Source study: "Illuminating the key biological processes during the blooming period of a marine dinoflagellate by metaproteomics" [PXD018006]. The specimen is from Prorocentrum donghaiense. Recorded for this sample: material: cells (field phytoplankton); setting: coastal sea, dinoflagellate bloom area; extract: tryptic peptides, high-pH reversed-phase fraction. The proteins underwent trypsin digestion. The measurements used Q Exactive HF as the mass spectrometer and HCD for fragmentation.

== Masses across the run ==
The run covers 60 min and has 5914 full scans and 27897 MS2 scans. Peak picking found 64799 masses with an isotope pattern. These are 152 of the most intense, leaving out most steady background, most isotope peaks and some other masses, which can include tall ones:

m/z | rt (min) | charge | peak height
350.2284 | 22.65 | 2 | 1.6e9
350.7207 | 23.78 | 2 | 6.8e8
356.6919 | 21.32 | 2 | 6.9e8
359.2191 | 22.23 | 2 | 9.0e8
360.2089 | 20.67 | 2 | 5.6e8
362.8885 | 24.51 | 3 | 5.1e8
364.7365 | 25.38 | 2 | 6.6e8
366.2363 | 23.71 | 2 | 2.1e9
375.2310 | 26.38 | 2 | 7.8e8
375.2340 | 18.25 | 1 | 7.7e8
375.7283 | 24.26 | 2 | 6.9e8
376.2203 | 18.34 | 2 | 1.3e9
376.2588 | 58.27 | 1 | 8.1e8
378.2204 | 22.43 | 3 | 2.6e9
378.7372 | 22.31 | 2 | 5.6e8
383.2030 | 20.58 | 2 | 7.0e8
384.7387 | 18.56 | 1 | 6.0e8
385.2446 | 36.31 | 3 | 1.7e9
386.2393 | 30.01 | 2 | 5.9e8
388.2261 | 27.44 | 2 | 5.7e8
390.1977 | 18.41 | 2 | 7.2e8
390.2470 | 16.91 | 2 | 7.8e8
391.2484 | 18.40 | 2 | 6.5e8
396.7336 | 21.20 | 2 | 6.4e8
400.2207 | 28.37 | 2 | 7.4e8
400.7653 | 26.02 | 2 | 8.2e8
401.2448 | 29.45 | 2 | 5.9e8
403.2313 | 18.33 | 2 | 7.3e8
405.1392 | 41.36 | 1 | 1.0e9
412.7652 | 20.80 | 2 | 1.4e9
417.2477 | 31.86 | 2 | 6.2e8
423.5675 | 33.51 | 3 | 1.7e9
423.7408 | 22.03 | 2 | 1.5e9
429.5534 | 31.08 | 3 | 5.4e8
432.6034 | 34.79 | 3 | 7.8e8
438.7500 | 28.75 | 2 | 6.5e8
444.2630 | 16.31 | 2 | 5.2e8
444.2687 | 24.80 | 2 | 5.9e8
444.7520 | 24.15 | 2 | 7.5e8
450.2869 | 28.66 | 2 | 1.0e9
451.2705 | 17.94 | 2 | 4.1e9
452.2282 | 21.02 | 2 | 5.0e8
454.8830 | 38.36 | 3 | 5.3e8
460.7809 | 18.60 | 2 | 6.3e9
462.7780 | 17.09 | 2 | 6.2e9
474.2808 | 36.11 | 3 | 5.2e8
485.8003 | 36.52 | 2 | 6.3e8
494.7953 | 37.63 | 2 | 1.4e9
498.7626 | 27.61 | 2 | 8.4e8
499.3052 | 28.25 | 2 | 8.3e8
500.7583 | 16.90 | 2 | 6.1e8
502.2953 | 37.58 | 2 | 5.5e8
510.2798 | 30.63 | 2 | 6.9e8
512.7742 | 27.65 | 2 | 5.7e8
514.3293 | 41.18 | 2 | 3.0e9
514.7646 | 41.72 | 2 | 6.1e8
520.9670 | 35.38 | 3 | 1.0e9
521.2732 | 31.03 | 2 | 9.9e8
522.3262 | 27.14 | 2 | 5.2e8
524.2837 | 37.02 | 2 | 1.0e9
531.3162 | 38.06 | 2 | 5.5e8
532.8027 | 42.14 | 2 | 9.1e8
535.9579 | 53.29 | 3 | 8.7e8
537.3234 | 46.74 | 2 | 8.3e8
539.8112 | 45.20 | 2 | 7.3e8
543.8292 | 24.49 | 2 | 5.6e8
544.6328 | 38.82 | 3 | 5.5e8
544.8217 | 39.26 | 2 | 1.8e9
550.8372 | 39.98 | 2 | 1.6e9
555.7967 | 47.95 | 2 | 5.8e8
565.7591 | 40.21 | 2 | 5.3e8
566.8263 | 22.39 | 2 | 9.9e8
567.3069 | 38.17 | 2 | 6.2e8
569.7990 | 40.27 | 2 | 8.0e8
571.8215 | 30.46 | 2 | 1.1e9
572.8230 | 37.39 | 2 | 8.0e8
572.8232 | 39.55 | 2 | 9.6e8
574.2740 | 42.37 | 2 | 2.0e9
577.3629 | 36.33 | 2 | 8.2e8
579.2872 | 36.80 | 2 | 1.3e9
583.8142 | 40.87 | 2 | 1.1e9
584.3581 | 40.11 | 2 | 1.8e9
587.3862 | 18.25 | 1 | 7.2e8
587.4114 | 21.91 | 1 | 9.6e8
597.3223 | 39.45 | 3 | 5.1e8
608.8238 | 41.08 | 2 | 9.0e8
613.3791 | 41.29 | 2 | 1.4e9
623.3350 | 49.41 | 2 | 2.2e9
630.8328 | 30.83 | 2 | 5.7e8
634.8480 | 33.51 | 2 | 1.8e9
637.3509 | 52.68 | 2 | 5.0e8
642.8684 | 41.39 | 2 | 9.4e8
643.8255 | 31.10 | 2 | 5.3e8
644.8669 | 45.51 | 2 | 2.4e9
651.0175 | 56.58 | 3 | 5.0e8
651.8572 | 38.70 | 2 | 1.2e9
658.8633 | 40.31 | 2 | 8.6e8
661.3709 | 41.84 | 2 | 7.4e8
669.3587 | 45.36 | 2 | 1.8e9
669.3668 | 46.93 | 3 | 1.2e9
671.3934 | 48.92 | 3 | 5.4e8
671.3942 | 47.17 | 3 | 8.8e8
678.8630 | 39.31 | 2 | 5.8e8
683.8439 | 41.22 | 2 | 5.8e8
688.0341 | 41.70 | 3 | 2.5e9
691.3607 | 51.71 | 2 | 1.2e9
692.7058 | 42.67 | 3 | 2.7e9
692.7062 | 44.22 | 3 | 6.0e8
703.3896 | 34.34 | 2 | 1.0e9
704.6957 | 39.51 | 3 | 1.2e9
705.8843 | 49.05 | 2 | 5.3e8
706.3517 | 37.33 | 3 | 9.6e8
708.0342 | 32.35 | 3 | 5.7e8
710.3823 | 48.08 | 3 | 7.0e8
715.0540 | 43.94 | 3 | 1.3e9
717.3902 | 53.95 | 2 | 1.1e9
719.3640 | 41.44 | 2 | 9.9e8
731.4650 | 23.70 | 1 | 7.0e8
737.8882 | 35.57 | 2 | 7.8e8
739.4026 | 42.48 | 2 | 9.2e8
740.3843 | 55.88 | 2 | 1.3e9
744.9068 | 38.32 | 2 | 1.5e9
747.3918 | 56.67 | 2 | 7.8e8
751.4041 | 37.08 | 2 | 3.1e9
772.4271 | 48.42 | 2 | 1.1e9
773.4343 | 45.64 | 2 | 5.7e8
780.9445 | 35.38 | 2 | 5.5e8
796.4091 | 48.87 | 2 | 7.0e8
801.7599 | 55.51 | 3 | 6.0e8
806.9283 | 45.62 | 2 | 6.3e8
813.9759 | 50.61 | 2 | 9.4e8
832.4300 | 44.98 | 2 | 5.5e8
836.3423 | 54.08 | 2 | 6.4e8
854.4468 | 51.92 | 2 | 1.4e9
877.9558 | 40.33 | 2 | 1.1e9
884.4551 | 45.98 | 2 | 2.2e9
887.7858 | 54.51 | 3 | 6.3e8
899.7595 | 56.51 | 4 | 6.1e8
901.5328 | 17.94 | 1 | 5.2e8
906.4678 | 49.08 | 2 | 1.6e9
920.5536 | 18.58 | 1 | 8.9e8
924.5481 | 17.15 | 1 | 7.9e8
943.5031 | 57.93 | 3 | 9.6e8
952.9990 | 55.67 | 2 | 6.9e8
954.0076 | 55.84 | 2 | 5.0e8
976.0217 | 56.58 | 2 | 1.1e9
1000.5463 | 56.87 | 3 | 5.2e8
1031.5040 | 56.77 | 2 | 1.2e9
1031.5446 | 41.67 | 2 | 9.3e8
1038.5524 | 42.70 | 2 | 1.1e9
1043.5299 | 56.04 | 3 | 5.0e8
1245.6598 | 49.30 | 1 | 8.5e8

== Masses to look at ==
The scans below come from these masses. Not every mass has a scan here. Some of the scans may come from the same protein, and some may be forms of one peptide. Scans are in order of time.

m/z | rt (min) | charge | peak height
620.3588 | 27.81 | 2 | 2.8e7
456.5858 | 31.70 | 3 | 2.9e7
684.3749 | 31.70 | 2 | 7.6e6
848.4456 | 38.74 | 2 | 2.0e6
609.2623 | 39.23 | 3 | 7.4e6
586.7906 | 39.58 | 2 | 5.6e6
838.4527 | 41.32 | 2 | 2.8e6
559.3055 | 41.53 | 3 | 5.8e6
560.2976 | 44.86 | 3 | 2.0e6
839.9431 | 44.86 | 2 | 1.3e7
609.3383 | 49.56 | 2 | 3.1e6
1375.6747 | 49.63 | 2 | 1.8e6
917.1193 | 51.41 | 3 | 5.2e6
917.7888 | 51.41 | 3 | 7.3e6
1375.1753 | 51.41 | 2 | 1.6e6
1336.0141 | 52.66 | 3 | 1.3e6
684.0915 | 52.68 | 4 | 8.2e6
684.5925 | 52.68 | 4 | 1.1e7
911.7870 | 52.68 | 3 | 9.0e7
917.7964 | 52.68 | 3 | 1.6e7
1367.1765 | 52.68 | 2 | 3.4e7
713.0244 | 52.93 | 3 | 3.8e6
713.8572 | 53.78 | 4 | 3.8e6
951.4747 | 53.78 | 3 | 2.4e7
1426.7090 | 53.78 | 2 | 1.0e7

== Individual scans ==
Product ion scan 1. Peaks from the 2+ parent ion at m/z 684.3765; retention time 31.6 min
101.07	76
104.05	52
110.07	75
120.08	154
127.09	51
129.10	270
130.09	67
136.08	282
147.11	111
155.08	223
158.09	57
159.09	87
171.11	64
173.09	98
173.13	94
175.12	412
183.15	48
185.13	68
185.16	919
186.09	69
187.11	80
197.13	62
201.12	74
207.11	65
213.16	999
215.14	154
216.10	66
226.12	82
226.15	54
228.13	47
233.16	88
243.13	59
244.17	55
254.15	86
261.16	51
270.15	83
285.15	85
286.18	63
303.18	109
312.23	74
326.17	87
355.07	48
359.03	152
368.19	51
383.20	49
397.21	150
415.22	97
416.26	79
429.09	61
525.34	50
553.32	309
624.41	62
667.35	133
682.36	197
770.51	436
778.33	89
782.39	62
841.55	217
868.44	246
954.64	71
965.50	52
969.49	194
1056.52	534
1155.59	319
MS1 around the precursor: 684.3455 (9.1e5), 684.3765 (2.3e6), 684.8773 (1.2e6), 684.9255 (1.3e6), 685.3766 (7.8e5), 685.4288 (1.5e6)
First choice: VLVSTWEHIQR
Assignment confidence: 99%
Other possibilities: n/a
Source protein: isocitrate lyase (PCOR1329_LOCUS45473, A0ABN9U5Q3, Prorocentrum cordatum)
Explained peaks:
101.07	76	imm. Q
104.05	52	?
110.07	75	imm. H
120.08	154	?
127.09	51	?
129.10	270	?
130.09	67	?
136.08	282	?
147.11	111	?
155.08	223	?
158.09	57	y1-NH3
159.09	87	imm. W
171.11	64	?
173.09	98	?
173.13	94	?
175.12	412	y1
183.15	48	?
185.13	68	?
185.16	919	a2
186.09	69	?
187.11	80	internal VS
197.13	62	?
201.12	74	?
207.11	65	?
213.16	999	b2
215.14	154	?
216.10	66	?
226.12	82	?
226.15	54	?
228.13	47	?
233.16	88	?
243.13	59	?
244.17	55	?
254.15	86	?
261.16	51	?
270.15	83	?
285.15	85	?
286.18	63	?
303.18	109	y2
312.23	74	b3
326.17	87	?
355.07	48	?
359.03	152	?
368.19	51	?
383.20	49	?
397.21	150	?
415.22	97	?
416.26	79	y3
429.09	61	?
525.34	50	?
553.32	309	y4
624.41	62	?
667.35	133	?
682.36	197	y5
770.51	436	?
778.33	89	?
782.39	62	?
841.55	217	?
868.44	246	y6
954.64	71	?
965.50	52	?
969.49	194	y7
1056.52	534	y8
1155.59	319	y9

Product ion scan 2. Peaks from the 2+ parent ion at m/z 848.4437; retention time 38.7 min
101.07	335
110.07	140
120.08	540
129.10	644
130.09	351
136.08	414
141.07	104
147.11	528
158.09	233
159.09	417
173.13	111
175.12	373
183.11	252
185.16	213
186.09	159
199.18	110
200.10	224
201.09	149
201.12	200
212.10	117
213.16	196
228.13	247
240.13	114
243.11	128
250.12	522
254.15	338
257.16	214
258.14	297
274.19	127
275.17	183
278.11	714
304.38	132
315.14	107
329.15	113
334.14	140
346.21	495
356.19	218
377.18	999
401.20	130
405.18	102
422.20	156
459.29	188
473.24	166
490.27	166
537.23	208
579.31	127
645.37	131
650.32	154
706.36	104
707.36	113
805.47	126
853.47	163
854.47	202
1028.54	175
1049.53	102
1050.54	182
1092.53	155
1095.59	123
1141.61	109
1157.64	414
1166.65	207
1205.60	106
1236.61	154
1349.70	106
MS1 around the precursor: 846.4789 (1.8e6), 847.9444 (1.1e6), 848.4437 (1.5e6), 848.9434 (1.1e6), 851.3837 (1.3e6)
First choice: NYVLLGTNAVIDQM(ox)K isolated at M+1
Assignment confidence: 95%
Other possibilities: n/a
Source protein: B30.2/SPRY domain-containing protein (PCOR1329_LOCUS58342, A0ABN9VIH8, Prorocentrum cordatum)
Explained peaks:
101.07	335	imm. Q
110.07	140	?
120.08	540	?
129.10	644	y1-H2O
130.09	351	y1-NH3
136.08	414	imm. Y
141.07	104	?
147.11	528	y1
158.09	233	?
159.09	417	?
173.13	111	?
175.12	373	?
183.11	252	?
185.16	213	?
186.09	159	?
199.18	110	?
200.10	224	?
201.09	149	?
201.12	200	?
212.10	117	?
213.16	196	?
228.13	247	?
240.13	114	?
243.11	128	?
250.12	522	a2
254.15	338	?
257.16	214	?
258.14	297	?
274.19	127	?
275.17	183	?
278.11	714	b2
304.38	132	?
315.14	107	?
329.15	113	?
334.14	140	?
346.21	495	?
356.19	218	?
377.18	999	b3
401.20	130	?
405.18	102	y3-NH3
422.20	156	y3
459.29	188	?
473.24	166	b4-NH3
490.27	166	b4
537.23	208	y4
579.31	127	?
645.37	131	?
650.32	154	y5
706.36	104	?
707.36	113	?
805.47	126	?
853.47	163	?
854.47	202	?
1028.54	175	b10-NH3
1049.53	102	?
1050.54	182	?
1092.53	155	y10
1095.59	123	?
1141.61	109	b11-NH3
1157.64	414	?
1166.65	207	?
1205.60	106	y11
1236.61	154	?
1349.70	106	?

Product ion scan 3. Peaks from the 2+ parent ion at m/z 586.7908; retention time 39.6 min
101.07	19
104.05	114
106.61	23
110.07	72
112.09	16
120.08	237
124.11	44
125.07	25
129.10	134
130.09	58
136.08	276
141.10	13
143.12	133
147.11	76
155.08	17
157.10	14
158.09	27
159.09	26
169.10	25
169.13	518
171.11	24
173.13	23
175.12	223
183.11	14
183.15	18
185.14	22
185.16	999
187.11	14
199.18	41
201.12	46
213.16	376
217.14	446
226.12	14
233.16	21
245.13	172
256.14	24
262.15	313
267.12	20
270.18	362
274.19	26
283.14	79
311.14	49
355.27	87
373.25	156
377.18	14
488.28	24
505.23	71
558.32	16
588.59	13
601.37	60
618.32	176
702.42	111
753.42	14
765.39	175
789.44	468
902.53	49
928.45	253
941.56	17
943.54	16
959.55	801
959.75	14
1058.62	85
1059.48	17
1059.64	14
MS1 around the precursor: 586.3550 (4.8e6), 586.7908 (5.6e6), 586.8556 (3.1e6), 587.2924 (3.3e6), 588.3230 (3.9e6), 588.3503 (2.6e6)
First choice: LMYFLQDSR
Assignment confidence: 99%
Other possibilities: n/a
Source protein: Fe2OG dioxygenase domain-containing protein (PCOR1329_LOCUS65939, A0ABN9WDI5, Prorocentrum cordatum)
Explained peaks:
101.07	19	imm. Q
104.05	114	imm. M
106.61	23	?
110.07	72	?
112.09	16	imm. R-NH3
120.08	237	imm. F
124.11	44	?
125.07	25	?
129.10	134	?
130.09	58	?
136.08	276	imm. Y
141.10	13	?
143.12	133	?
147.11	76	?
155.08	17	?
157.10	14	?
158.09	27	y1-NH3
159.09	26	?
169.10	25	?
169.13	518	?
171.11	24	?
173.13	23	?
175.12	223	y1
183.11	14	?
183.15	18	?
185.14	22	?
185.16	999	?
187.11	14	?
199.18	41	?
201.12	46	?
213.16	376	?
217.14	446	a2
226.12	14	?
233.16	21	?
245.13	172	b2
256.14	24	?
262.15	313	y2
267.12	20	?
270.18	362	?
274.19	26	?
283.14	79	?
311.14	49	?
355.27	87	?
373.25	156	?
377.18	14	y3
488.28	24	?
505.23	71	y4
558.32	16	?
588.59	13	?
601.37	60	?
618.32	176	y5
702.42	111	?
753.42	14	?
765.39	175	y6
789.44	468	?
902.53	49	?
928.45	253	y7
941.56	17	?
943.54	16	?
959.55	801	?
959.75	14	?
1058.62	85	?
1059.48	17	y8
1059.64	14	?

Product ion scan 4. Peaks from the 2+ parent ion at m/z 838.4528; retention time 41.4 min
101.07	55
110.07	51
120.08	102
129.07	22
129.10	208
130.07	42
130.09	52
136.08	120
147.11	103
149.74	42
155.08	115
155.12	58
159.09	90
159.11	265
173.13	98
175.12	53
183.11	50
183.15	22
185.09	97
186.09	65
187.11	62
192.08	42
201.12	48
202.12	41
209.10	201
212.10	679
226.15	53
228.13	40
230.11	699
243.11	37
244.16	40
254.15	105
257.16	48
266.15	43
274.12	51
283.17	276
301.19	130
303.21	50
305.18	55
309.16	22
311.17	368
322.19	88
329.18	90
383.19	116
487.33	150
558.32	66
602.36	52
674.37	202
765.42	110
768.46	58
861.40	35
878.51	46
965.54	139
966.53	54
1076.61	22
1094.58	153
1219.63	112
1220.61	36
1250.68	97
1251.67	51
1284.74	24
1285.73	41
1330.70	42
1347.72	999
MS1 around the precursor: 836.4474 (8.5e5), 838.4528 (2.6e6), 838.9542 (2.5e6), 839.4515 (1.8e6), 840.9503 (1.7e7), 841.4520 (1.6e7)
First choice: GATVPGVESLYDAIRK
Assignment confidence: 99%
Other possibilities: n/a
Source protein: isocitrate lyase (PCOR1329_LOCUS45473, A0ABN9U5Q3, Prorocentrum cordatum)
Explained peaks:
101.07	55	a2
110.07	51	?
120.08	102	?
129.07	22	b2
129.10	208	y1-H2O
130.07	42	?
130.09	52	y1-NH3
136.08	120	imm. Y
147.11	103	y1
149.74	42	?
155.08	115	internal PG
155.12	58	?
159.09	90	?
159.11	265	?
173.13	98	internal TV-CO
175.12	53	?
183.11	50	internal TV-H2O
183.15	22	?
185.09	97	?
186.09	65	?
187.11	62	?
192.08	42	?
201.12	48	internal TV
202.12	41	a3
209.10	201	?
212.10	679	b3-H2O
226.15	53	?
228.13	40	?
230.11	699	b3
243.11	37	?
244.16	40	?
254.15	105	internal VPG
257.16	48	?
266.15	43	?
274.12	51	?
283.17	276	?
301.19	130	a4
303.21	50	y2
305.18	55	?
309.16	22	?
311.17	368	b4-H2O
322.19	88	?
329.18	90	b4
383.19	116	internal PGVE
487.33	150	y4
558.32	66	?
602.36	52	y5
674.37	202	y12++
765.42	110	y6
768.46	58	?
861.40	35	?
878.51	46	y7
965.54	139	y8
966.53	54	?
1076.61	22	?
1094.58	153	y9
1219.63	112	?
1220.61	36	?
1250.68	97	y11
1251.67	51	?
1284.74	24	?
1285.73	41	?
1330.70	42	y12-NH3
1347.72	999	y12

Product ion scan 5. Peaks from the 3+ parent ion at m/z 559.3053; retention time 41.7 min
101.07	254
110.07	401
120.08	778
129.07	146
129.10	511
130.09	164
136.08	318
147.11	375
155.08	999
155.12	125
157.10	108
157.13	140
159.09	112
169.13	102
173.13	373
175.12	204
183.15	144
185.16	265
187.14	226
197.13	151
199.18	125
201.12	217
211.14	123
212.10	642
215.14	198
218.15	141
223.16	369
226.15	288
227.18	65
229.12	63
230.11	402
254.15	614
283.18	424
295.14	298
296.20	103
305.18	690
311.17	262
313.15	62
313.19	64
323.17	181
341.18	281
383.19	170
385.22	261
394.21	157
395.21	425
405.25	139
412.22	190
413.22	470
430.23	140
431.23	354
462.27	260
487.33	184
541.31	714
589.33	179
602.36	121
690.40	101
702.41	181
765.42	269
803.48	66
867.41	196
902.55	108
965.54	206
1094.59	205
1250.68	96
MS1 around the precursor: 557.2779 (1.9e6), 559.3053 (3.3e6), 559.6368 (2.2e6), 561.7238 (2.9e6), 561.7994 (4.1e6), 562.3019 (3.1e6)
Same neutral mass as scan 4, in a different charge state and at about the same time. The peaks in common include scan 4's b3, y1, y4, y5, y6, y8, y9 and y11.
First choice: GATVPGVESLYDAIRK
Assignment confidence: 99%
Other possibilities: n/a
Source protein: isocitrate lyase (PCOR1329_LOCUS45473, A0ABN9U5Q3, Prorocentrum cordatum)
Explained peaks:
101.07	254	a2
110.07	401	?
120.08	778	?
129.07	146	b2
129.10	511	y1-H2O
130.09	164	y1-NH3
136.08	318	imm. Y
147.11	375	y1
155.08	999	?
155.12	125	?
157.10	108	?
157.13	140	?
159.09	112	?
169.13	102	?
173.13	373	?
175.12	204	?
183.15	144	?
185.16	265	?
187.14	226	?
197.13	151	?
199.18	125	?
201.12	217	?
211.14	123	?
212.10	642	b3-H2O
215.14	198	?
218.15	141	?
223.16	369	?
226.15	288	?
227.18	65	?
229.12	63	?
230.11	402	b3
254.15	614	internal VPG
283.18	424	?
295.14	298	?
296.20	103	?
305.18	690	?
311.17	262	b4-H2O
313.15	62	?
313.19	64	?
323.17	181	?
341.18	281	?
383.19	170	internal PGVE
385.22	261	?
394.21	157	?
395.21	425	?
405.25	139	?
412.22	190	?
413.22	470	?
430.23	140	?
431.23	354	?
462.27	260	?
487.33	184	y4
541.31	714	?
589.33	179	?
602.36	121	y5
690.40	101	?
702.41	181	?
765.42	269	y6
803.48	66	?
867.41	196	?
902.55	108	?
965.54	206	y8
1094.59	205	y9
1250.68	96	y11

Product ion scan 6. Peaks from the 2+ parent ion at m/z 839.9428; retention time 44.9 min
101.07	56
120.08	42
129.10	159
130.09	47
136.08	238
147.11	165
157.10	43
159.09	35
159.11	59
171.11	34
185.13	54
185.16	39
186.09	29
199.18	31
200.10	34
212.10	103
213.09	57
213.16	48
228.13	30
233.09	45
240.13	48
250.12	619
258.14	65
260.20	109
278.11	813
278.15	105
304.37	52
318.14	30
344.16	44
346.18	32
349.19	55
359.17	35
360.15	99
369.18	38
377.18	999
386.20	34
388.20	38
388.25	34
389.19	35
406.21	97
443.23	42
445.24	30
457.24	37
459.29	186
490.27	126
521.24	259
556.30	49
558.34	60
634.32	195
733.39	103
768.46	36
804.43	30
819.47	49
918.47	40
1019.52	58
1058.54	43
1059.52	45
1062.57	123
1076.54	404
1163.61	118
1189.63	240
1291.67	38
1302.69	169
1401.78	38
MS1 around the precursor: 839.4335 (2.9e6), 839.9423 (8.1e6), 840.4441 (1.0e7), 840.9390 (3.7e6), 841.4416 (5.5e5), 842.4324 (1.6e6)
First choice: NYVLLGTNAVIDQMK
Assignment confidence: 99%
Other possibilities: n/a
Source protein: B30.2/SPRY domain-containing protein (PCOR1329_LOCUS58342, A0ABN9VIH8, Prorocentrum cordatum)
Explained peaks:
101.07	56	imm. Q
120.08	42	?
129.10	159	y1-H2O
130.09	47	y1-NH3
136.08	238	imm. Y
147.11	165	y1
157.10	43	?
159.09	35	?
159.11	59	?
171.11	34	internal LG
185.13	54	?
185.16	39	internal VL-CO
186.09	29	internal NA
199.18	31	?
200.10	34	?
212.10	103	?
213.09	57	?
213.16	48	internal VL
228.13	30	?
233.09	45	?
240.13	48	?
250.12	619	a2
258.14	65	?
260.20	109	?
278.11	813	b2
278.15	105	y2
304.37	52	?
318.14	30	?
344.16	44	internal GTNA
346.18	32	?
349.19	55	a3
359.17	35	b3-H2O
360.15	99	b3-NH3
369.18	38	?
377.18	999	b3
386.20	34	internal LGTN
388.20	38	y3-H2O
388.25	34	?
389.19	35	y3-NH3
406.21	97	y3
443.23	42	?
445.24	30	?
457.24	37	?
459.29	186	?
490.27	126	b4
521.24	259	y4
556.30	49	?
558.34	60	?
634.32	195	y5
733.39	103	y6
768.46	36	?
804.43	30	y7
819.47	49	?
918.47	40	y8
1019.52	58	y9
1058.54	43	y10-H2O
1059.52	45	y10-NH3
1062.57	123	?
1076.54	404	y10
1163.61	118	?
1189.63	240	y11
1291.67	38	?
1302.69	169	y12
1401.78	38	y13

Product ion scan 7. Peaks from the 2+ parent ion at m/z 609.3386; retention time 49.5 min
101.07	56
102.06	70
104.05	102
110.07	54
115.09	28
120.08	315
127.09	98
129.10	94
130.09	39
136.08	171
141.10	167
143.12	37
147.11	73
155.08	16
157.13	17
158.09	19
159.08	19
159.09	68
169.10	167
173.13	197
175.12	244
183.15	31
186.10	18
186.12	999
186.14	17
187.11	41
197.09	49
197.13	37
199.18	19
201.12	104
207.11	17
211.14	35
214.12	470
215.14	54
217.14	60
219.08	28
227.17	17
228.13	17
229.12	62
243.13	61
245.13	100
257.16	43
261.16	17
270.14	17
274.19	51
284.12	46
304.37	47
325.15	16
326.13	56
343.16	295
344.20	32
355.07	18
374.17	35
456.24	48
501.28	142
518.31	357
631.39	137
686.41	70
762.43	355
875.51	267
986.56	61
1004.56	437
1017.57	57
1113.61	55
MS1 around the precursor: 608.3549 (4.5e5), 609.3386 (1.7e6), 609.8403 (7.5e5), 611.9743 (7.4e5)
First choice: NVELMIPFVR
Assignment confidence: 99%
Other possibilities: n/a
Source protein: pyruvate, water dikinase (PCOR1329_LOCUS41123, A0ABN9TR41, Prorocentrum cordatum)
Explained peaks:
101.07	56	?
102.06	70	imm. E
104.05	102	imm. M
110.07	54	?
115.09	28	?
120.08	315	imm. F
127.09	98	?
129.10	94	?
130.09	39	?
136.08	171	?
141.10	167	?
143.12	37	?
147.11	73	?
155.08	16	?
157.13	17	?
158.09	19	y1-NH3
159.08	19	?
159.09	68	?
169.10	167	?
173.13	197	?
175.12	244	y1
183.15	31	internal IP-CO
186.10	18	?
186.12	999	a2
186.14	17	?
187.11	41	?
197.09	49	b2-NH3
197.13	37	?
199.18	19	?
201.12	104	internal VE-CO
207.11	17	?
211.14	35	internal IP
214.12	470	b2
215.14	54	internal EL-CO
217.14	60	internal LM-CO
219.08	28	?
227.17	17	?
228.13	17	?
229.12	62	internal VE
243.13	61	internal EL
245.13	100	internal LM
257.16	43	y2-NH3
261.16	17	?
270.14	17	?
274.19	51	y2
284.12	46	?
304.37	47	?
325.15	16	b3-H2O
326.13	56	b3-NH3
343.16	295	b3
344.20	32	internal PFV
355.07	18	?
374.17	35	internal ELM
456.24	48	b4
501.28	142	y4-NH3
518.31	357	y4
631.39	137	y5
686.41	70	?
762.43	355	y6
875.51	267	y7
986.56	61	?
1004.56	437	y8
1017.57	57	?
1113.61	55	?

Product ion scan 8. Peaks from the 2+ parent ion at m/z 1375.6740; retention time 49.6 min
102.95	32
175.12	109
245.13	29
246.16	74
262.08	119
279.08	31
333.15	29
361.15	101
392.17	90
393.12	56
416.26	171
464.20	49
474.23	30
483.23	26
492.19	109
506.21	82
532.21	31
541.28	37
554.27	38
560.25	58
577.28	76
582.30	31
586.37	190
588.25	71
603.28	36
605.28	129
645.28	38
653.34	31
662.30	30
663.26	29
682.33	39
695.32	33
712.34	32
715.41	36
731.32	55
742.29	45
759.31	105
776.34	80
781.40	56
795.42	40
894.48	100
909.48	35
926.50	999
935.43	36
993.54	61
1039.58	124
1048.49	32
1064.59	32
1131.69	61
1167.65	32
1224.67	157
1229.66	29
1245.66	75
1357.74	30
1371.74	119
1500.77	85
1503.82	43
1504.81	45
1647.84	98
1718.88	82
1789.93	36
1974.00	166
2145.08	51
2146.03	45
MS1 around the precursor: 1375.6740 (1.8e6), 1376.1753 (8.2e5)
First choice: IMM(ox)NVGNPSAAFEFGQIPNEGIGLAR isolated at M+1
Assignment confidence: 80%
Other possibilities: IM(ox)MNVGNPSAAFEFGQIPNEGIGLAR isolated at M+1 (15%)
Source protein: pyruvate, water dikinase (PCOR1329_LOCUS41123, A0ABN9TR41, Prorocentrum cordatum)
Explained peaks, taking the likeliest candidate:
102.95	32	?
175.12	109	y1
245.13	29	b2
246.16	74	y2
262.08	119	internal M(ox)N
279.08	31	internal MM(ox)
333.15	29	internal FGQ
361.15	101	internal M(ox)NV
392.17	90	b3
393.12	56	internal MM(ox)N
416.26	171	y4
464.20	49	?
474.23	30	internal PSAAF
483.23	26	?
492.19	109	internal MM(ox)NV
506.21	82	b4
532.21	31	?
541.28	37	b5-CH4SO
554.27	38	?
560.25	58	?
577.28	76	a5
582.30	31	?
586.37	190	y6
588.25	71	b5-NH3
603.28	36	internal PSAAFE
605.28	129	b5
645.28	38	b6-NH3
653.34	31	?
662.30	30	b6
663.26	29	?
682.33	39	?
695.32	33	?
712.34	32	b7-CH4SO
715.41	36	y7
731.32	55	?
742.29	45	?
759.31	105	b7-NH3
776.34	80	b7
781.40	56	?
795.42	40	?
894.48	100	?
909.48	35	y9-NH3
926.50	999	y9
935.43	36	?
993.54	61	?
1039.58	124	y10
1048.49	32	?
1064.59	32	?
1131.69	61	?
1167.65	32	y11
1224.67	157	y12
1229.66	29	?
1245.66	75	?
1357.74	30	?
1371.74	119	y13
1500.77	85	y14
1503.82	43	?
1504.81	45	?
1647.84	98	y15
1718.88	82	y16
1789.93	36	y17
1974.00	166	y19
2145.08	51	y21
2146.03	45	?

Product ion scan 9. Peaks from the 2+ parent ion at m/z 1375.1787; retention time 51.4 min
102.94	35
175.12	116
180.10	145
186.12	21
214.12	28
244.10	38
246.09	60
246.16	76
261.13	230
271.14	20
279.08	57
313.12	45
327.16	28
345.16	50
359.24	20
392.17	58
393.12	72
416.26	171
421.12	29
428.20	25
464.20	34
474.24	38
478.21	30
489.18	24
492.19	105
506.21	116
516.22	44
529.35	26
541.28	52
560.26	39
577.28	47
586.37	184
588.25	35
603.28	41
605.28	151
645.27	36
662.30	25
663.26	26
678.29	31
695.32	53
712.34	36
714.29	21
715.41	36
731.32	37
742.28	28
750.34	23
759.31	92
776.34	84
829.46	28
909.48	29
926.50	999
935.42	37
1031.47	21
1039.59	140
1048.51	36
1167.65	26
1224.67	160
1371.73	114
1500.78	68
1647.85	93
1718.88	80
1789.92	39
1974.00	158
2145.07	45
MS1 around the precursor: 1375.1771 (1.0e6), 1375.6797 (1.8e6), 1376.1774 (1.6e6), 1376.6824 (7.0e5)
First choice: IM(ox)MNVGNPSAAFEFGQIPNEGIGLAR
Assignment confidence: 98%
Other possibilities: n/a
Source protein: pyruvate, water dikinase (PCOR1329_LOCUS41123, A0ABN9TR41, Prorocentrum cordatum)
Explained peaks:
102.94	35	?
175.12	116	y1
180.10	145	?
186.12	21	internal NV-CO
214.12	28	internal NV
244.10	38	?
246.09	60	internal MN
246.16	76	y2
261.13	230	b2
271.14	20	internal NVG
279.08	57	internal M(ox)M
313.12	45	?
327.16	28	internal PSAA
345.16	50	internal MNV
359.24	20	y3
392.17	58	b3
393.12	72	internal M(ox)MN
416.26	171	y4
421.12	29	?
428.20	25	?
464.20	34	?
474.24	38	?
478.21	30	a4
489.18	24	b4-NH3
492.19	105	internal M(ox)MNV
506.21	116	b4
516.22	44	?
529.35	26	y5
541.28	52	b5-CH4SO
560.26	39	?
577.28	47	a5
586.37	184	y6
588.25	35	b5-NH3
603.28	41	internal PSAAFE
605.28	151	b5
645.27	36	b6-NH3
662.30	25	b6
663.26	26	?
678.29	31	?
695.32	53	?
712.34	36	b7-CH4SO
714.29	21	?
715.41	36	y7
731.32	37	?
742.28	28	?
750.34	23	?
759.31	92	b7-NH3
776.34	84	b7
829.46	28	y8
909.48	29	y9-NH3
926.50	999	y9
935.42	37	?
1031.47	21	b10
1039.59	140	y10
1048.51	36	?
1167.65	26	y11
1224.67	160	y12
1371.73	114	y13
1500.78	68	y14
1647.85	93	y15
1718.88	80	y16
1789.92	39	y17
1974.00	158	y19
2145.07	45	y21

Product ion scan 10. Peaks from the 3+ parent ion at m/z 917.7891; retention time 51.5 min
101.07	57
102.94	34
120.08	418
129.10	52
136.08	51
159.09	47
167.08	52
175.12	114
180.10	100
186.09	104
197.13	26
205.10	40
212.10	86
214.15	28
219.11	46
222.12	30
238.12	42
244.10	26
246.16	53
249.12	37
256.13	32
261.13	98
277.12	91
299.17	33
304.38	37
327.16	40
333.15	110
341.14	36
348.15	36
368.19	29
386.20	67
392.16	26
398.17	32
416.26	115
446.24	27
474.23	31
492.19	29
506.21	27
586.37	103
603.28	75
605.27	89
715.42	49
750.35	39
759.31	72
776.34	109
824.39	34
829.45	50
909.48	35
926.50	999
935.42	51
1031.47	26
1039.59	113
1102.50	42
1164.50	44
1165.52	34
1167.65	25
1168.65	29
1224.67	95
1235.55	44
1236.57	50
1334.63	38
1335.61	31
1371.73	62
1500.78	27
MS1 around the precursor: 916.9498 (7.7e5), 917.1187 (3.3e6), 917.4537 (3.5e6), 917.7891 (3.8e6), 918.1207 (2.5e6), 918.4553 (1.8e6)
First choice: IM(ox)MNVGNPSAAFEFGQIPNEGIGLAR isolated at M+2
Assignment confidence: 95%
Other possibilities: n/a
Source protein: pyruvate, water dikinase (PCOR1329_LOCUS41123, A0ABN9TR41, Prorocentrum cordatum)
Explained peaks:
101.07	57	imm. Q
102.94	34	?
120.08	418	imm. F
129.10	52	?
136.08	51	?
159.09	47	?
167.08	52	?
175.12	114	y1
180.10	100	?
186.09	104	internal GQ
197.13	26	b2-CH4SO
205.10	40	internal FG
212.10	86	internal NP
214.15	28	?
219.11	46	internal AF
222.12	30	?
238.12	42	internal PSA-H2O
244.10	26	?
246.16	53	y2
249.12	37	internal FE-CO
256.13	32	internal PSA
261.13	98	b2
277.12	91	internal FE
299.17	33	internal GQI
304.38	37	?
327.16	40	internal PSAA
333.15	110	internal FGQ
341.14	36	internal PNE
348.15	36	internal AFE
368.19	29	internal VGNP
386.20	67	?
392.16	26	b3
398.17	32	internal PNEG
416.26	115	y4
446.24	27	internal FGQI
474.23	31	internal PSAAF
492.19	29	internal M(ox)MNV
506.21	27	b4
586.37	103	y6
603.28	75	internal PSAAFE
605.27	89	b5
715.42	49	?
750.35	39	?
759.31	72	b7-NH3
776.34	109	b7
824.39	34	?
829.45	50	y8
909.48	35	y9-NH3
926.50	999	y9
935.42	51	?
1031.47	26	b10
1039.59	113	y10
1102.50	42	b11
1164.50	44	?
1165.52	34	?
1167.65	25	y11
1168.65	29	y11 13C
1224.67	95	y12
1235.55	44	?
1236.57	50	?
1334.63	38	?
1335.61	31	?
1371.73	62	y13
1500.78	27	y14

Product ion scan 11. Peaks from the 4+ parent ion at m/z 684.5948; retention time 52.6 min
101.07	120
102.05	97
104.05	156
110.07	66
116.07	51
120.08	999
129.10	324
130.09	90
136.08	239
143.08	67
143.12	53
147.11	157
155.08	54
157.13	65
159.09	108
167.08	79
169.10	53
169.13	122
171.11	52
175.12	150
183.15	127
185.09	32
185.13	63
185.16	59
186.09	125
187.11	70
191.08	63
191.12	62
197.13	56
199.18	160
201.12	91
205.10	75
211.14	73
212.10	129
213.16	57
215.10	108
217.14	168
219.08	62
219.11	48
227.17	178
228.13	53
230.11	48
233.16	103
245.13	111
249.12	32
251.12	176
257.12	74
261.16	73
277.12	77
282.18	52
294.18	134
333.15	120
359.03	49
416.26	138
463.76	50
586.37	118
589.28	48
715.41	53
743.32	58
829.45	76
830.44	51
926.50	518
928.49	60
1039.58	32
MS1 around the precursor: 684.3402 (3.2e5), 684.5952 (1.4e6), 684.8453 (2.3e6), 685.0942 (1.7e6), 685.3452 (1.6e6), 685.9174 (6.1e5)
First choice: IMMNVGNPSAAFEFGQIPNEGIGLAR isolated at M+2
Assignment confidence: 90%
Other possibilities: n/a
Source protein: pyruvate, water dikinase (PCOR1329_LOCUS41123, A0ABN9TR41, Prorocentrum cordatum)
Explained peaks:
101.07	120	imm. Q
102.05	97	imm. E
104.05	156	imm. M
110.07	66	?
116.07	51	?
120.08	999	imm. F
129.10	324	?
130.09	90	?
136.08	239	?
143.08	67	?
143.12	53	?
147.11	157	?
155.08	54	?
157.13	65	?
159.09	108	?
167.08	79	?
169.10	53	?
169.13	122	?
171.11	52	?
175.12	150	y1
183.15	127	?
185.09	32	?
185.13	63	?
185.16	59	?
186.09	125	?
187.11	70	?
191.08	63	?
191.12	62	?
197.13	56	?
199.18	160	?
201.12	91	?
205.10	75	?
211.14	73	?
212.10	129	internal SAA-H2O
213.16	57	?
215.10	108	?
217.14	168	a2
219.08	62	?
219.11	48	?
227.17	178	?
228.13	53	internal GIG
230.11	48	internal SAA
233.16	103	?
245.13	111	b2
249.12	32	?
251.12	176	?
257.12	74	?
261.16	73	?
277.12	77	?
282.18	52	?
294.18	134	?
333.15	120	internal FGQ
359.03	49	?
416.26	138	y4
463.76	50	y9++
586.37	118	y6
589.28	48	b5
715.41	53	y7
743.32	58	b7-NH3
829.45	76	y8
830.44	51	?
926.50	518	y9
928.49	60	?
1039.58	32	y10

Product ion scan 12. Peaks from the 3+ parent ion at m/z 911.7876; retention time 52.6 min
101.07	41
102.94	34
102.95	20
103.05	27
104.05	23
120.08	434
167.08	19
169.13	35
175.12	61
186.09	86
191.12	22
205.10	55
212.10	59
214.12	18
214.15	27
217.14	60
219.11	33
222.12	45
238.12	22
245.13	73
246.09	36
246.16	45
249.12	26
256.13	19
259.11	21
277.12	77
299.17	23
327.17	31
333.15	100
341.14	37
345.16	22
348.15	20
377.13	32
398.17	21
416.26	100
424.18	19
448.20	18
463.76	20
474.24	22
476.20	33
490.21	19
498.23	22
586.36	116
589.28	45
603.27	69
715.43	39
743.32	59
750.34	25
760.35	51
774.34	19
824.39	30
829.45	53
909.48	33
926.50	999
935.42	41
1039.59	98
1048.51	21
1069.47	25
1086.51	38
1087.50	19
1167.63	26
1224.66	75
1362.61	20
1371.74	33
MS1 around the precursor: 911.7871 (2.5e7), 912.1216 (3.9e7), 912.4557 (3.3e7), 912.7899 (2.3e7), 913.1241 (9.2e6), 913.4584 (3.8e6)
Relative to scan 9, this peptide measures about 16.00 Da lighter. The peaks in common include scan 9's y4, y6, y8, y9, y10, y11, y12 and y13. Shifted by that mass: that scan's b2 to 245.13, b4 to 490.21, b5 to 589.28, b7 to 760.35.
First choice: IMMNVGNPSAAFEFGQIPNEGIGLAR
Assignment confidence: 99%
Other possibilities: n/a
Source protein: pyruvate, water dikinase (PCOR1329_LOCUS41123, A0ABN9TR41, Prorocentrum cordatum)
Explained peaks:
101.07	41	imm. Q
102.94	34	?
102.95	20	?
103.05	27	?
104.05	23	imm. M
120.08	434	imm. F
167.08	19	?
169.13	35	?
175.12	61	y1
186.09	86	internal GQ
191.12	22	internal AF-CO
205.10	55	internal FG
212.10	59	internal NP
214.12	18	internal NV
214.15	27	?
217.14	60	a2
219.11	33	internal AF
222.12	45	?
238.12	22	internal PSA-H2O
245.13	73	b2
246.09	36	internal MN
246.16	45	y2
249.12	26	internal FE-CO
256.13	19	internal PSA
259.11	21	internal FE-H2O
277.12	77	internal FE
299.17	23	internal GQI
327.17	31	internal PSAA
333.15	100	internal FGQ
341.14	37	internal PNE
345.16	22	internal MNV
348.15	20	internal AFE
377.13	32	internal MMN
398.17	21	internal PNEG
416.26	100	y4
424.18	19	internal FEF
448.20	18	?
463.76	20	y9++
474.24	22	internal PSAAF
476.20	33	internal MMNV
490.21	19	b4
498.23	22	?
586.36	116	y6
589.28	45	b5
603.27	69	internal PSAAFE
715.43	39	?
743.32	59	b7-NH3
750.34	25	?
760.35	51	b7
774.34	19	?
824.39	30	?
829.45	53	y8
909.48	33	y9-NH3
926.50	999	y9
935.42	41	?
1039.59	98	y10
1048.51	21	?
1069.47	25	b11-NH3
1086.51	38	b11
1087.50	19	?
1167.63	26	y11
1224.66	75	y12
1362.61	20	b13
1371.74	33	y13

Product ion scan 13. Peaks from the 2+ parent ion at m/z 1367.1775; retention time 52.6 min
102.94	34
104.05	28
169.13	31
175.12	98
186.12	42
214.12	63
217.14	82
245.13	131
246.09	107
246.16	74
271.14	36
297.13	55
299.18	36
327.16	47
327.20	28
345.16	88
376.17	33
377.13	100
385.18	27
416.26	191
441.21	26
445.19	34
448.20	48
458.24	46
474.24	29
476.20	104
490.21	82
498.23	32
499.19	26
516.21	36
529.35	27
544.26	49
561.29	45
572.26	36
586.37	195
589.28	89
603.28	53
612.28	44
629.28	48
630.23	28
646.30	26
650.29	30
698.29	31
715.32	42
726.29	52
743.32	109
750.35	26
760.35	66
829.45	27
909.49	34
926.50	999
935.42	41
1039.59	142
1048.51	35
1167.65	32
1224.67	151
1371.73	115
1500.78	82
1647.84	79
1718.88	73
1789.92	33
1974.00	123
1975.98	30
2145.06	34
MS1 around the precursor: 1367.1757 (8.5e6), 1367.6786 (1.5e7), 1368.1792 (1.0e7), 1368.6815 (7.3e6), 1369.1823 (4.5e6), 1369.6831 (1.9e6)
Same neutral mass as scan 12, in a different charge state and at about the same time. Recurring here: scan 12's y4, y6, y8, y9, y10, y11, y12 and y13.
First choice: IMMNVGNPSAAFEFGQIPNEGIGLAR
Assignment confidence: 99%
Other possibilities: n/a
Source protein: pyruvate, water dikinase (PCOR1329_LOCUS41123, A0ABN9TR41, Prorocentrum cordatum)
Explained peaks:
102.94	34	?
104.05	28	imm. M
169.13	31	?
175.12	98	y1
186.12	42	internal NV-CO
214.12	63	internal NV
217.14	82	a2
245.13	131	b2
246.09	107	internal MN
246.16	74	y2
271.14	36	internal NVG
297.13	55	?
299.18	36	?
327.16	47	internal PSAA
327.20	28	?
345.16	88	internal MNV
376.17	33	b3
377.13	100	internal MMN
385.18	27	internal NVGN
416.26	191	y4
441.21	26	?
445.19	34	?
448.20	48	?
458.24	46	?
474.24	29	internal PSAAF
476.20	104	internal MMNV
490.21	82	b4
498.23	32	?
499.19	26	?
516.21	36	?
529.35	27	y5
544.26	49	?
561.29	45	a5
572.26	36	b5-NH3
586.37	195	y6
589.28	89	b5
603.28	53	internal PSAAFE
612.28	44	?
629.28	48	?
630.23	28	?
646.30	26	b6
650.29	30	?
698.29	31	?
715.32	42	?
726.29	52	?
743.32	109	b7-NH3
750.35	26	?
760.35	66	b7
829.45	27	y8
909.49	34	?
926.50	999	y9
935.42	41	?
1039.59	142	y10
1048.51	35	?
1167.65	32	y11
1224.67	151	y12
1371.73	115	y13
1500.78	82	y14
1647.84	79	y15
1718.88	73	y16
1789.92	33	y17
1974.00	123	y19
1975.98	30	?
2145.06	34	y21

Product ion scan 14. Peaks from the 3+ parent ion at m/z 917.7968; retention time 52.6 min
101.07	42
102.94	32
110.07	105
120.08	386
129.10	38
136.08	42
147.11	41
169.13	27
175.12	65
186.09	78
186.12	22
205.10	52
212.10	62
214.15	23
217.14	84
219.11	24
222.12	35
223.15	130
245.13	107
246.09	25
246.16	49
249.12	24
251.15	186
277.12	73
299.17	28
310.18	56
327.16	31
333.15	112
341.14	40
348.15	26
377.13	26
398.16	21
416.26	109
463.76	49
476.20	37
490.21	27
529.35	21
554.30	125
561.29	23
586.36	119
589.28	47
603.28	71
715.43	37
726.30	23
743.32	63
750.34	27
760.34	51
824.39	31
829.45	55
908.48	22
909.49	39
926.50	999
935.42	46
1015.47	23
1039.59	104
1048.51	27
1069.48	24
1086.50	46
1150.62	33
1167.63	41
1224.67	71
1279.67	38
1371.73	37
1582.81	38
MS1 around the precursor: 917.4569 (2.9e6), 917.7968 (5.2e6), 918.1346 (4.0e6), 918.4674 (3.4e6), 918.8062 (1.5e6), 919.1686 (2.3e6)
First choice: IMMNVGNP(ox)SAAFEFGQIPNEGIGLAR isolated at M+2
Assignment confidence: 90%
Other possibilities: n/a
Source protein: pyruvate, water dikinase (PCOR1329_LOCUS41123, A0ABN9TR41, Prorocentrum cordatum)
Explained peaks:
101.07	42	imm. Q
102.94	32	?
110.07	105	?
120.08	386	imm. F
129.10	38	?
136.08	42	?
147.11	41	?
169.13	27	?
175.12	65	y1
186.09	78	internal GQ
186.12	22	?
205.10	52	internal FG
212.10	62	internal PN
214.15	23	?
217.14	84	a2
219.11	24	internal AF
222.12	35	?
223.15	130	?
245.13	107	b2
246.09	25	internal MN
246.16	49	y2
249.12	24	internal FE-CO
251.15	186	?
277.12	73	internal FE
299.17	28	internal GQI
310.18	56	?
327.16	31	?
333.15	112	internal FGQ
341.14	40	internal PNE
348.15	26	internal AFE
377.13	26	internal MMN
398.16	21	internal PNEG
416.26	109	y4
463.76	49	y9++
476.20	37	internal MMNV
490.21	27	b4
529.35	21	y5
554.30	125	?
561.29	23	a5
586.36	119	y6
589.28	47	b5
603.28	71	?
715.43	37	?
726.30	23	?
743.32	63	b7-NH3
750.34	27	?
760.34	51	b7
824.39	31	?
829.45	55	y8
908.48	22	y9-H2O
909.49	39	y9-H2O 13C
926.50	999	y9
935.42	46	?
1015.47	23	?
1039.59	104	y10
1048.51	27	?
1069.48	24	?
1086.50	46	?
1150.62	33	y11-NH3
1167.63	41	y11
1224.67	71	y12
1279.67	38	?
1371.73	37	y13
1582.81	38	?

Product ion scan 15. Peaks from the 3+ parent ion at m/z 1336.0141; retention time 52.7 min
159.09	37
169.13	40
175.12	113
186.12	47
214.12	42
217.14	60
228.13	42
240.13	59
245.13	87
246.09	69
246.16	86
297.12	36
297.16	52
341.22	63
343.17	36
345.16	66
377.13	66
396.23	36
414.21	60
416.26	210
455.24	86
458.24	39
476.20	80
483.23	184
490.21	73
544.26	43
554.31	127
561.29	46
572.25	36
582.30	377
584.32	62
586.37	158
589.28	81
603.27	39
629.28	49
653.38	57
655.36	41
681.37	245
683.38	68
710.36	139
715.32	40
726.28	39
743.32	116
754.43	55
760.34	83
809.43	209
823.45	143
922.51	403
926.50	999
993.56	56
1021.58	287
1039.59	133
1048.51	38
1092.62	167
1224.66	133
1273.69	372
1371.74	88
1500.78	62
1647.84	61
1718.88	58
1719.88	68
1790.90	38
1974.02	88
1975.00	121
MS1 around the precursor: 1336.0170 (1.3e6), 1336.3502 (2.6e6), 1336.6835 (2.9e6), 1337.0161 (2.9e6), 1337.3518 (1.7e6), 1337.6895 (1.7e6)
First choice: D(me)LD(me)TLPEIGFKIM(ox)MNVGNPSAAFEFGQIPNEGIGLAR
Assignment confidence: 10%
Other possibilities: D(me)LDTLPE(me)IGFKIM(ox)MNVGNPSAAFEFGQIPNEGIGLAR (5%); DLD(me)TLPE(me)IGFKIM(ox)MNVGNPSAAFEFGQIPNEGIGLAR (5%); D(me)LDTLPEIGFK(me)IM(ox)MNVGNPSAAFEFGQIPNEGIGLAR (5%); something unlisted (75%)
Source protein: pyruvate, water dikinase (PCOR1329_LOCUS41123, A0ABN9TR41, Prorocentrum cordatum), if the peptide is right
Explained peaks, taking the likeliest candidate:
159.09	37	?
169.13	40	?
175.12	113	y1
186.12	47	?
214.12	42	?
217.14	60	?
228.13	42	internal GIG
240.13	59	?
245.13	87	?
246.09	69	?
246.16	86	y2
297.12	36	?
297.16	52	?
341.22	63	internal GIGL
343.17	36	?
345.16	66	internal MNV
377.13	66	?
396.23	36	internal GQIP
414.21	60	?
416.26	210	y4
455.24	86	y9-NH3++
458.24	39	?
476.20	80	?
483.23	184	?
490.21	73	?
544.26	43	?
554.31	127	?
561.29	46	?
572.25	36	?
582.30	377	?
584.32	62	?
586.37	158	y6
589.28	81	?
603.27	39	internal PSAAFE
629.28	49	?
653.38	57	?
655.36	41	?
681.37	245	?
683.38	68	?
710.36	139	?
715.32	40	?
726.28	39	?
743.32	116	?
754.43	55	?
760.34	83	?
809.43	209	?
823.45	143	?
922.51	403	?
926.50	999	y9
993.56	56	?
1021.58	287	y10-H2O
1039.59	133	y10
1048.51	38	?
1092.62	167	?
1224.66	133	y12
1273.69	372	?
1371.74	88	y13
1500.78	62	y14
1647.84	61	y15
1718.88	58	y16
1719.88	68	y16 13C
1790.90	38	?
1974.02	88	y19
1975.00	121	?

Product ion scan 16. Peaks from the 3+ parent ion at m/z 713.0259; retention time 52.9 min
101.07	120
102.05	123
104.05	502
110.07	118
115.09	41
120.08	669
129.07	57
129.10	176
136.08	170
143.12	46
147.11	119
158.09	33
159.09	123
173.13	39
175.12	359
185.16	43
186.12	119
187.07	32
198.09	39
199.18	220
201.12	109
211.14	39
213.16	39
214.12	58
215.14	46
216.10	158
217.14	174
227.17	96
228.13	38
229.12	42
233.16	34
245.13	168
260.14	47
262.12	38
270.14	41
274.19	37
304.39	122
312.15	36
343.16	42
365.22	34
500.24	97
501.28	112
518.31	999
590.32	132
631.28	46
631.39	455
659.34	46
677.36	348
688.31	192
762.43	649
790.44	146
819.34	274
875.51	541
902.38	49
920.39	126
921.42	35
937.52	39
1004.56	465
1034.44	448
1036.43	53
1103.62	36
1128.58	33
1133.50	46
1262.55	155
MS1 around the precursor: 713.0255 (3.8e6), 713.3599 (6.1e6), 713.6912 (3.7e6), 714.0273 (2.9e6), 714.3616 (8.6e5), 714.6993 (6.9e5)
Compared with scan 7, this peptide measures about 919.39 Da heavier. The peaks in common include that scan's y1, y2, y4, y5, y6, y7 and y8. Moved by the same mass: that scan's b2 to 1133.50 (b10 here), b3 to 1262.55 (b11 here).
First choice: VREDMGMTNVELMIPFVR
Assignment confidence: 99%
Other possibilities: n/a
Source protein: pyruvate, water dikinase (PCOR1329_LOCUS41123, A0ABN9TR41, Prorocentrum cordatum)
Explained peaks:
101.07	120	?
102.05	123	imm. E
104.05	502	imm. M
110.07	118	?
115.09	41	?
120.08	669	b2-NH3++
129.07	57	?
129.10	176	?
136.08	170	?
143.12	46	?
147.11	119	?
158.09	33	y1-NH3
159.09	123	?
173.13	39	?
175.12	359	y1
185.16	43	?
186.12	119	internal NV-CO
187.07	32	?
198.09	39	internal TN-H2O
199.18	220	?
201.12	109	internal VE-CO
211.14	39	internal IP
213.16	39	?
214.12	58	internal NV
215.14	46	?
216.10	158	internal TN
217.14	174	internal LM-CO
227.17	96	?
228.13	38	?
229.12	42	internal VE
233.16	34	?
245.13	168	internal LM
260.14	47	?
262.12	38	?
270.14	41	?
274.19	37	y2
304.39	122	?
312.15	36	?
343.16	42	internal NVE
365.22	34	?
500.24	97	b4
501.28	112	y4-NH3
518.31	999	y4
590.32	132	?
631.28	46	b5
631.39	455	y5
659.34	46	?
677.36	348	?
688.31	192	b6
762.43	649	y6
790.44	146	?
819.34	274	b7
875.51	541	y7
902.38	49	b8-H2O
920.39	126	b8
921.42	35	?
937.52	39	?
1004.56	465	y8
1034.44	448	b9
1036.43	53	?
1103.62	36	y9
1128.58	33	?
1133.50	46	b10
1262.55	155	b11

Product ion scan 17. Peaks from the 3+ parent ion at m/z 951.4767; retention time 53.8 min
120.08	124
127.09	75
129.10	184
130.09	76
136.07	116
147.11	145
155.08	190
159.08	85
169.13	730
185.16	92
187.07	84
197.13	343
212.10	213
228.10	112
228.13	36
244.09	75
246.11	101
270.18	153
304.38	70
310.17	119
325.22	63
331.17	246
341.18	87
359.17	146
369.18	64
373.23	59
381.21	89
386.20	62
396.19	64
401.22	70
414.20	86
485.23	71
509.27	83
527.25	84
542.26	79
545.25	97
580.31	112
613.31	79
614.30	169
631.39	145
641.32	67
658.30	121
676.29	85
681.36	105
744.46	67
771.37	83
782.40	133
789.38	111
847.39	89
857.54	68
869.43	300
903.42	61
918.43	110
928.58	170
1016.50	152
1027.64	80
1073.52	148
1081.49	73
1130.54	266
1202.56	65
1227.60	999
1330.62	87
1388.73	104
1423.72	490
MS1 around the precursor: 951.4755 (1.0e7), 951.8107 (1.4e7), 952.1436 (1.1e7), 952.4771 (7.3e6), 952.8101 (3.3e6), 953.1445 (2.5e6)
First choice: SASLGEMIGGLADAGVPVPGGFSTTAQAYK
Assignment confidence: 99%
Other possibilities: n/a
Source protein: pyruvate, water dikinase (PCOR1329_LOCUS41123, A0ABN9TR41, Prorocentrum cordatum)
Explained peaks:
120.08	124	imm. F
127.09	75	internal PG-CO
129.10	184	y1-H2O
130.09	76	y1-NH3
136.07	116	imm. Y
147.11	145	y1
155.08	190	internal PG
159.08	85	b2
169.13	730	internal VP-CO
185.16	92	?
187.07	84	internal GE
197.13	343	internal VP
212.10	213	internal PGG
228.10	112	b3-H2O
228.13	36	internal IGG
244.09	75	internal DAG
246.11	101	b3
270.18	153	?
304.38	70	?
310.17	119	y2
325.22	63	?
331.17	246	?
341.18	87	y6++
359.17	146	internal PGGF
369.18	64	?
373.23	59	?
381.21	89	y3
386.20	62	?
396.19	64	?
401.22	70	?
414.20	86	?
485.23	71	?
509.27	83	y4
527.25	84	?
542.26	79	?
545.25	97	b6
580.31	112	y5
613.31	79	?
614.30	169	y12++
631.39	145	?
641.32	67	?
658.30	121	?
676.29	85	b7
681.36	105	y6
744.46	67	?
771.37	83	b8-H2O
782.40	133	y7
789.38	111	b8
847.39	89	?
857.54	68	?
869.43	300	y8
903.42	61	b10
918.43	110	?
928.58	170	?
1016.50	152	b11
1027.64	80	?
1073.52	148	y10
1081.49	73	?
1130.54	266	y11
1202.56	65	b13
1227.60	999	y12
1330.62	87	b15
1388.73	104	?
1423.72	490	y14

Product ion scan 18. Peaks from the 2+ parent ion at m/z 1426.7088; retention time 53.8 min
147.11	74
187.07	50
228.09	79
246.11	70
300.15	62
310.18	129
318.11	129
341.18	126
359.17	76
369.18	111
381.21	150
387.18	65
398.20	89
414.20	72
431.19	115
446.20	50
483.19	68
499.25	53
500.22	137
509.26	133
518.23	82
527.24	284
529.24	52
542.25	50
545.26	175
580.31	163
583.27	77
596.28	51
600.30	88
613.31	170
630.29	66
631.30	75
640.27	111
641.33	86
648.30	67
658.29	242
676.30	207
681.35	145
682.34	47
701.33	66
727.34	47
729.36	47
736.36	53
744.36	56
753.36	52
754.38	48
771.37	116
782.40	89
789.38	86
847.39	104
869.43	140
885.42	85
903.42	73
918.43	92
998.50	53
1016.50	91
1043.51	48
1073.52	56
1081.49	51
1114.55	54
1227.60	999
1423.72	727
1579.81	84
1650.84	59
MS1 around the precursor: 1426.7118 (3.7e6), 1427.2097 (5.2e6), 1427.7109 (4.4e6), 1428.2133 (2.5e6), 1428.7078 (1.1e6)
Same neutral mass as scan 17, at another charge and at about the same time. Recurring here: that scan's y3, y5, y6, y7, y8, y10, y12 and y14.
First choice: SASLGEMIGGLADAGVPVPGGFSTTAQAYK
Assignment confidence: 99%
Other possibilities: n/a
Source protein: pyruvate, water dikinase (PCOR1329_LOCUS41123, A0ABN9TR41, Prorocentrum cordatum)
Explained peaks:
147.11	74	y1
187.07	50	internal GE
228.09	79	b3-H2O
246.11	70	b3
300.15	62	internal LGE
310.18	129	y2
318.11	129	internal GEM
341.18	126	b4-H2O
359.17	76	internal MIGG
369.18	111	?
381.21	150	y3
387.18	65	internal SLGE
398.20	89	b5-H2O
414.20	72	?
431.19	115	internal LGEM
446.20	50	internal PGGFS
483.19	68	?
499.25	53	?
500.22	137	?
509.26	133	?
518.23	82	?
527.24	284	b6-H2O
529.24	52	?
542.25	50	?
545.26	175	b6
580.31	163	y5
583.27	77	?
596.28	51	?
600.30	88	?
613.31	170	?
630.29	66	?
631.30	75	?
640.27	111	?
641.33	86	?
648.30	67	a7
658.29	242	b7-H2O
676.30	207	b7
681.35	145	y6
682.34	47	?
701.33	66	?
727.34	47	?
729.36	47	?
736.36	53	?
744.36	56	?
753.36	52	?
754.38	48	?
771.37	116	b8-H2O
782.40	89	y7
789.38	86	b8
847.39	104	?
869.43	140	y8
885.42	85	b10-H2O
903.42	73	b10
918.43	92	?
998.50	53	b11-H2O
1016.50	91	b11
1043.51	48	?
1073.52	56	y10
1081.49	51	?
1114.55	54	?
1227.60	999	y12
1423.72	727	y14
1579.81	84	y16
1650.84	59	y17

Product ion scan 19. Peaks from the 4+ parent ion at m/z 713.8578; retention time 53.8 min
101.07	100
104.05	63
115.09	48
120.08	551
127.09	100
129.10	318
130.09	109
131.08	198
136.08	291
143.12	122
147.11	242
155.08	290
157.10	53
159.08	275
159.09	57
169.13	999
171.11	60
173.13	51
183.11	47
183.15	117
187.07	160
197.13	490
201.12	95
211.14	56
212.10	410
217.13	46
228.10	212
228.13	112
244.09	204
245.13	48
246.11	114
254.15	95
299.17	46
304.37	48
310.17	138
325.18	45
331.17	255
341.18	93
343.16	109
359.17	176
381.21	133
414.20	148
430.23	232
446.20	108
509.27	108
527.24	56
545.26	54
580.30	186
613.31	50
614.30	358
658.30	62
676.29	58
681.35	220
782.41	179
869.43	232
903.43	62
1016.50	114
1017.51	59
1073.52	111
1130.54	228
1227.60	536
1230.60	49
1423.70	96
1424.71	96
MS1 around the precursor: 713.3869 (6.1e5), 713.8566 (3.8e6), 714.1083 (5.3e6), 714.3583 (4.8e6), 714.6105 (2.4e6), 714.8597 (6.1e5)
Same neutral mass as scan 18, in a different charge state and at about the same time. Shared peaks include that scan's y3, y5, y6, y7, y8, y10, y12 and y14.
First choice: SASLGEMIGGLADAGVPVPGGFSTTAQAYK
Assignment confidence: 99%
Other possibilities: n/a
Source protein: pyruvate, water dikinase (PCOR1329_LOCUS41123, A0ABN9TR41, Prorocentrum cordatum)
Explained peaks:
101.07	100	imm. Q
104.05	63	imm. M
115.09	48	?
120.08	551	imm. F
127.09	100	internal PG-CO
129.10	318	y1-H2O
130.09	109	y1-NH3
131.08	198	a2
136.08	291	imm. Y
143.12	122	internal LG-CO
147.11	242	y1
155.08	290	internal PG
157.10	53	internal GV
159.08	275	b2
159.09	57	?
169.13	999	internal VP-CO
171.11	60	internal LG
173.13	51	internal SL-CO
183.11	47	internal SL-H2O
183.15	117	?
187.07	160	internal GE
197.13	490	internal VP
201.12	95	internal SL
211.14	56	?
212.10	410	internal PGG
217.13	46	?
228.10	212	b3-H2O
228.13	112	internal IGG
244.09	204	internal DAG
245.13	48	?
246.11	114	b3
254.15	95	internal GVP
299.17	46	internal GGLA
304.37	48	?
310.17	138	y2
325.18	45	internal AGVP
331.17	255	?
341.18	93	y6++
343.16	109	internal DAGV
359.17	176	internal PGGF
381.21	133	y3
414.20	148	?
430.23	232	?
446.20	108	internal PGGFS
509.27	108	y4
527.24	56	b6-H2O
545.26	54	b6
580.30	186	y5
613.31	50	?
614.30	358	y12++
658.30	62	?
676.29	58	b7
681.35	220	y6
782.41	179	y7
869.43	232	y8
903.43	62	b10
1016.50	114	b11
1017.51	59	?
1073.52	111	y10
1130.54	228	y11
1227.60	536	y12
1230.60	49	?
1423.70	96	y14
1424.71	96	y14 13C

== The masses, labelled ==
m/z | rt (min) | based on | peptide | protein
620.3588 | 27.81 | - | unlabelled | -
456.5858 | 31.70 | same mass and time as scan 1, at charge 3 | VLVSTWEHIQR | isocitrate lyase (A0ABN9U5Q3)
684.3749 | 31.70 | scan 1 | VLVSTWEHIQR | isocitrate lyase (A0ABN9U5Q3)
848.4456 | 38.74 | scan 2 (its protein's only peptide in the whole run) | NYVLLGTNAVIDQM(ox)K isolated at M+1 | B30.2/SPRY domain-containing protein (A0ABN9VIH8) (rests on one peptide)
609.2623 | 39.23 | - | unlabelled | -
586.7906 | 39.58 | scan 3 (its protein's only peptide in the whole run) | LMYFLQDSR | Fe2OG dioxygenase domain-containing protein (A0ABN9WDI5) (rests on one peptide)
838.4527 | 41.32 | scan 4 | GATVPGVESLYDAIRK | isocitrate lyase (A0ABN9U5Q3)
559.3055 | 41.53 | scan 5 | GATVPGVESLYDAIRK | isocitrate lyase (A0ABN9U5Q3)
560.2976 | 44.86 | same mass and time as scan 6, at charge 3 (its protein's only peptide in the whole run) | NYVLLGTNAVIDQMK | B30.2/SPRY domain-containing protein (A0ABN9VIH8) (rests on one peptide)
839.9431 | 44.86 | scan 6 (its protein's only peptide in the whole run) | NYVLLGTNAVIDQMK | B30.2/SPRY domain-containing protein (A0ABN9VIH8) (rests on one peptide)
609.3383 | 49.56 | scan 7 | NVELMIPFVR | pyruvate, water dikinase (A0ABN9TR41)
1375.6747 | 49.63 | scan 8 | IMM(ox)NVGNPSAAFEFGQIPNEGIGLAR isolated at M+1 (site uncertain) | pyruvate, water dikinase (A0ABN9TR41)
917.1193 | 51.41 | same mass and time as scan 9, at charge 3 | IM(ox)MNVGNPSAAFEFGQIPNEGIGLAR | pyruvate, water dikinase (A0ABN9TR41)
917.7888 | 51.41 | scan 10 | IM(ox)MNVGNPSAAFEFGQIPNEGIGLAR isolated at M+2 | pyruvate, water dikinase (A0ABN9TR41)
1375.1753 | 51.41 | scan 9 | IM(ox)MNVGNPSAAFEFGQIPNEGIGLAR | pyruvate, water dikinase (A0ABN9TR41)
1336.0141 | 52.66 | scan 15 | D(me)LD(me)TLPEIGFKIM(ox)MNVGNPSAAFEFGQIPNEGIGLAR (only a guess) | pyruvate, water dikinase (A0ABN9TR41), if the peptide is right
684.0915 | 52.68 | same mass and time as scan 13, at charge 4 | IMMNVGNPSAAFEFGQIPNEGIGLAR | pyruvate, water dikinase (A0ABN9TR41)
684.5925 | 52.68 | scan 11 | IMMNVGNPSAAFEFGQIPNEGIGLAR isolated at M+2 | pyruvate, water dikinase (A0ABN9TR41)
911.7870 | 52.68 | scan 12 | IMMNVGNPSAAFEFGQIPNEGIGLAR | pyruvate, water dikinase (A0ABN9TR41)
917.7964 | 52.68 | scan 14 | IMMNVGNP(ox)SAAFEFGQIPNEGIGLAR isolated at M+2 | pyruvate, water dikinase (A0ABN9TR41)
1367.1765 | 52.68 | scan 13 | IMMNVGNPSAAFEFGQIPNEGIGLAR | pyruvate, water dikinase (A0ABN9TR41)
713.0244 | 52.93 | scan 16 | VREDMGMTNVELMIPFVR | pyruvate, water dikinase (A0ABN9TR41)
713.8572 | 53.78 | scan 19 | SASLGEMIGGLADAGVPVPGGFSTTAQAYK | pyruvate, water dikinase (A0ABN9TR41)
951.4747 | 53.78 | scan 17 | SASLGEMIGGLADAGVPVPGGFSTTAQAYK | pyruvate, water dikinase (A0ABN9TR41)
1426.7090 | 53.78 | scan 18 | SASLGEMIGGLADAGVPVPGGFSTTAQAYK | pyruvate, water dikinase (A0ABN9TR41)

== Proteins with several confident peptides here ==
- Scans 1, 4 and 5: 2 peptides of isocitrate lyase (PCOR1329_LOCUS45473, A0ABN9U5Q3, Prorocentrum cordatum). These scans cover residues 238-248 and 291-306 of its 860 residues.
- Scans 7, 8, 9, 10, 11, 12, 13, 14, 16, 17, 18 and 19: 4 peptides of pyruvate, water dikinase (PCOR1329_LOCUS41123, A0ABN9TR41, Prorocentrum cordatum). These scans cover residues 162-191, 619-644 and 765-782 of its 926 residues. Scan 15 may belong here too.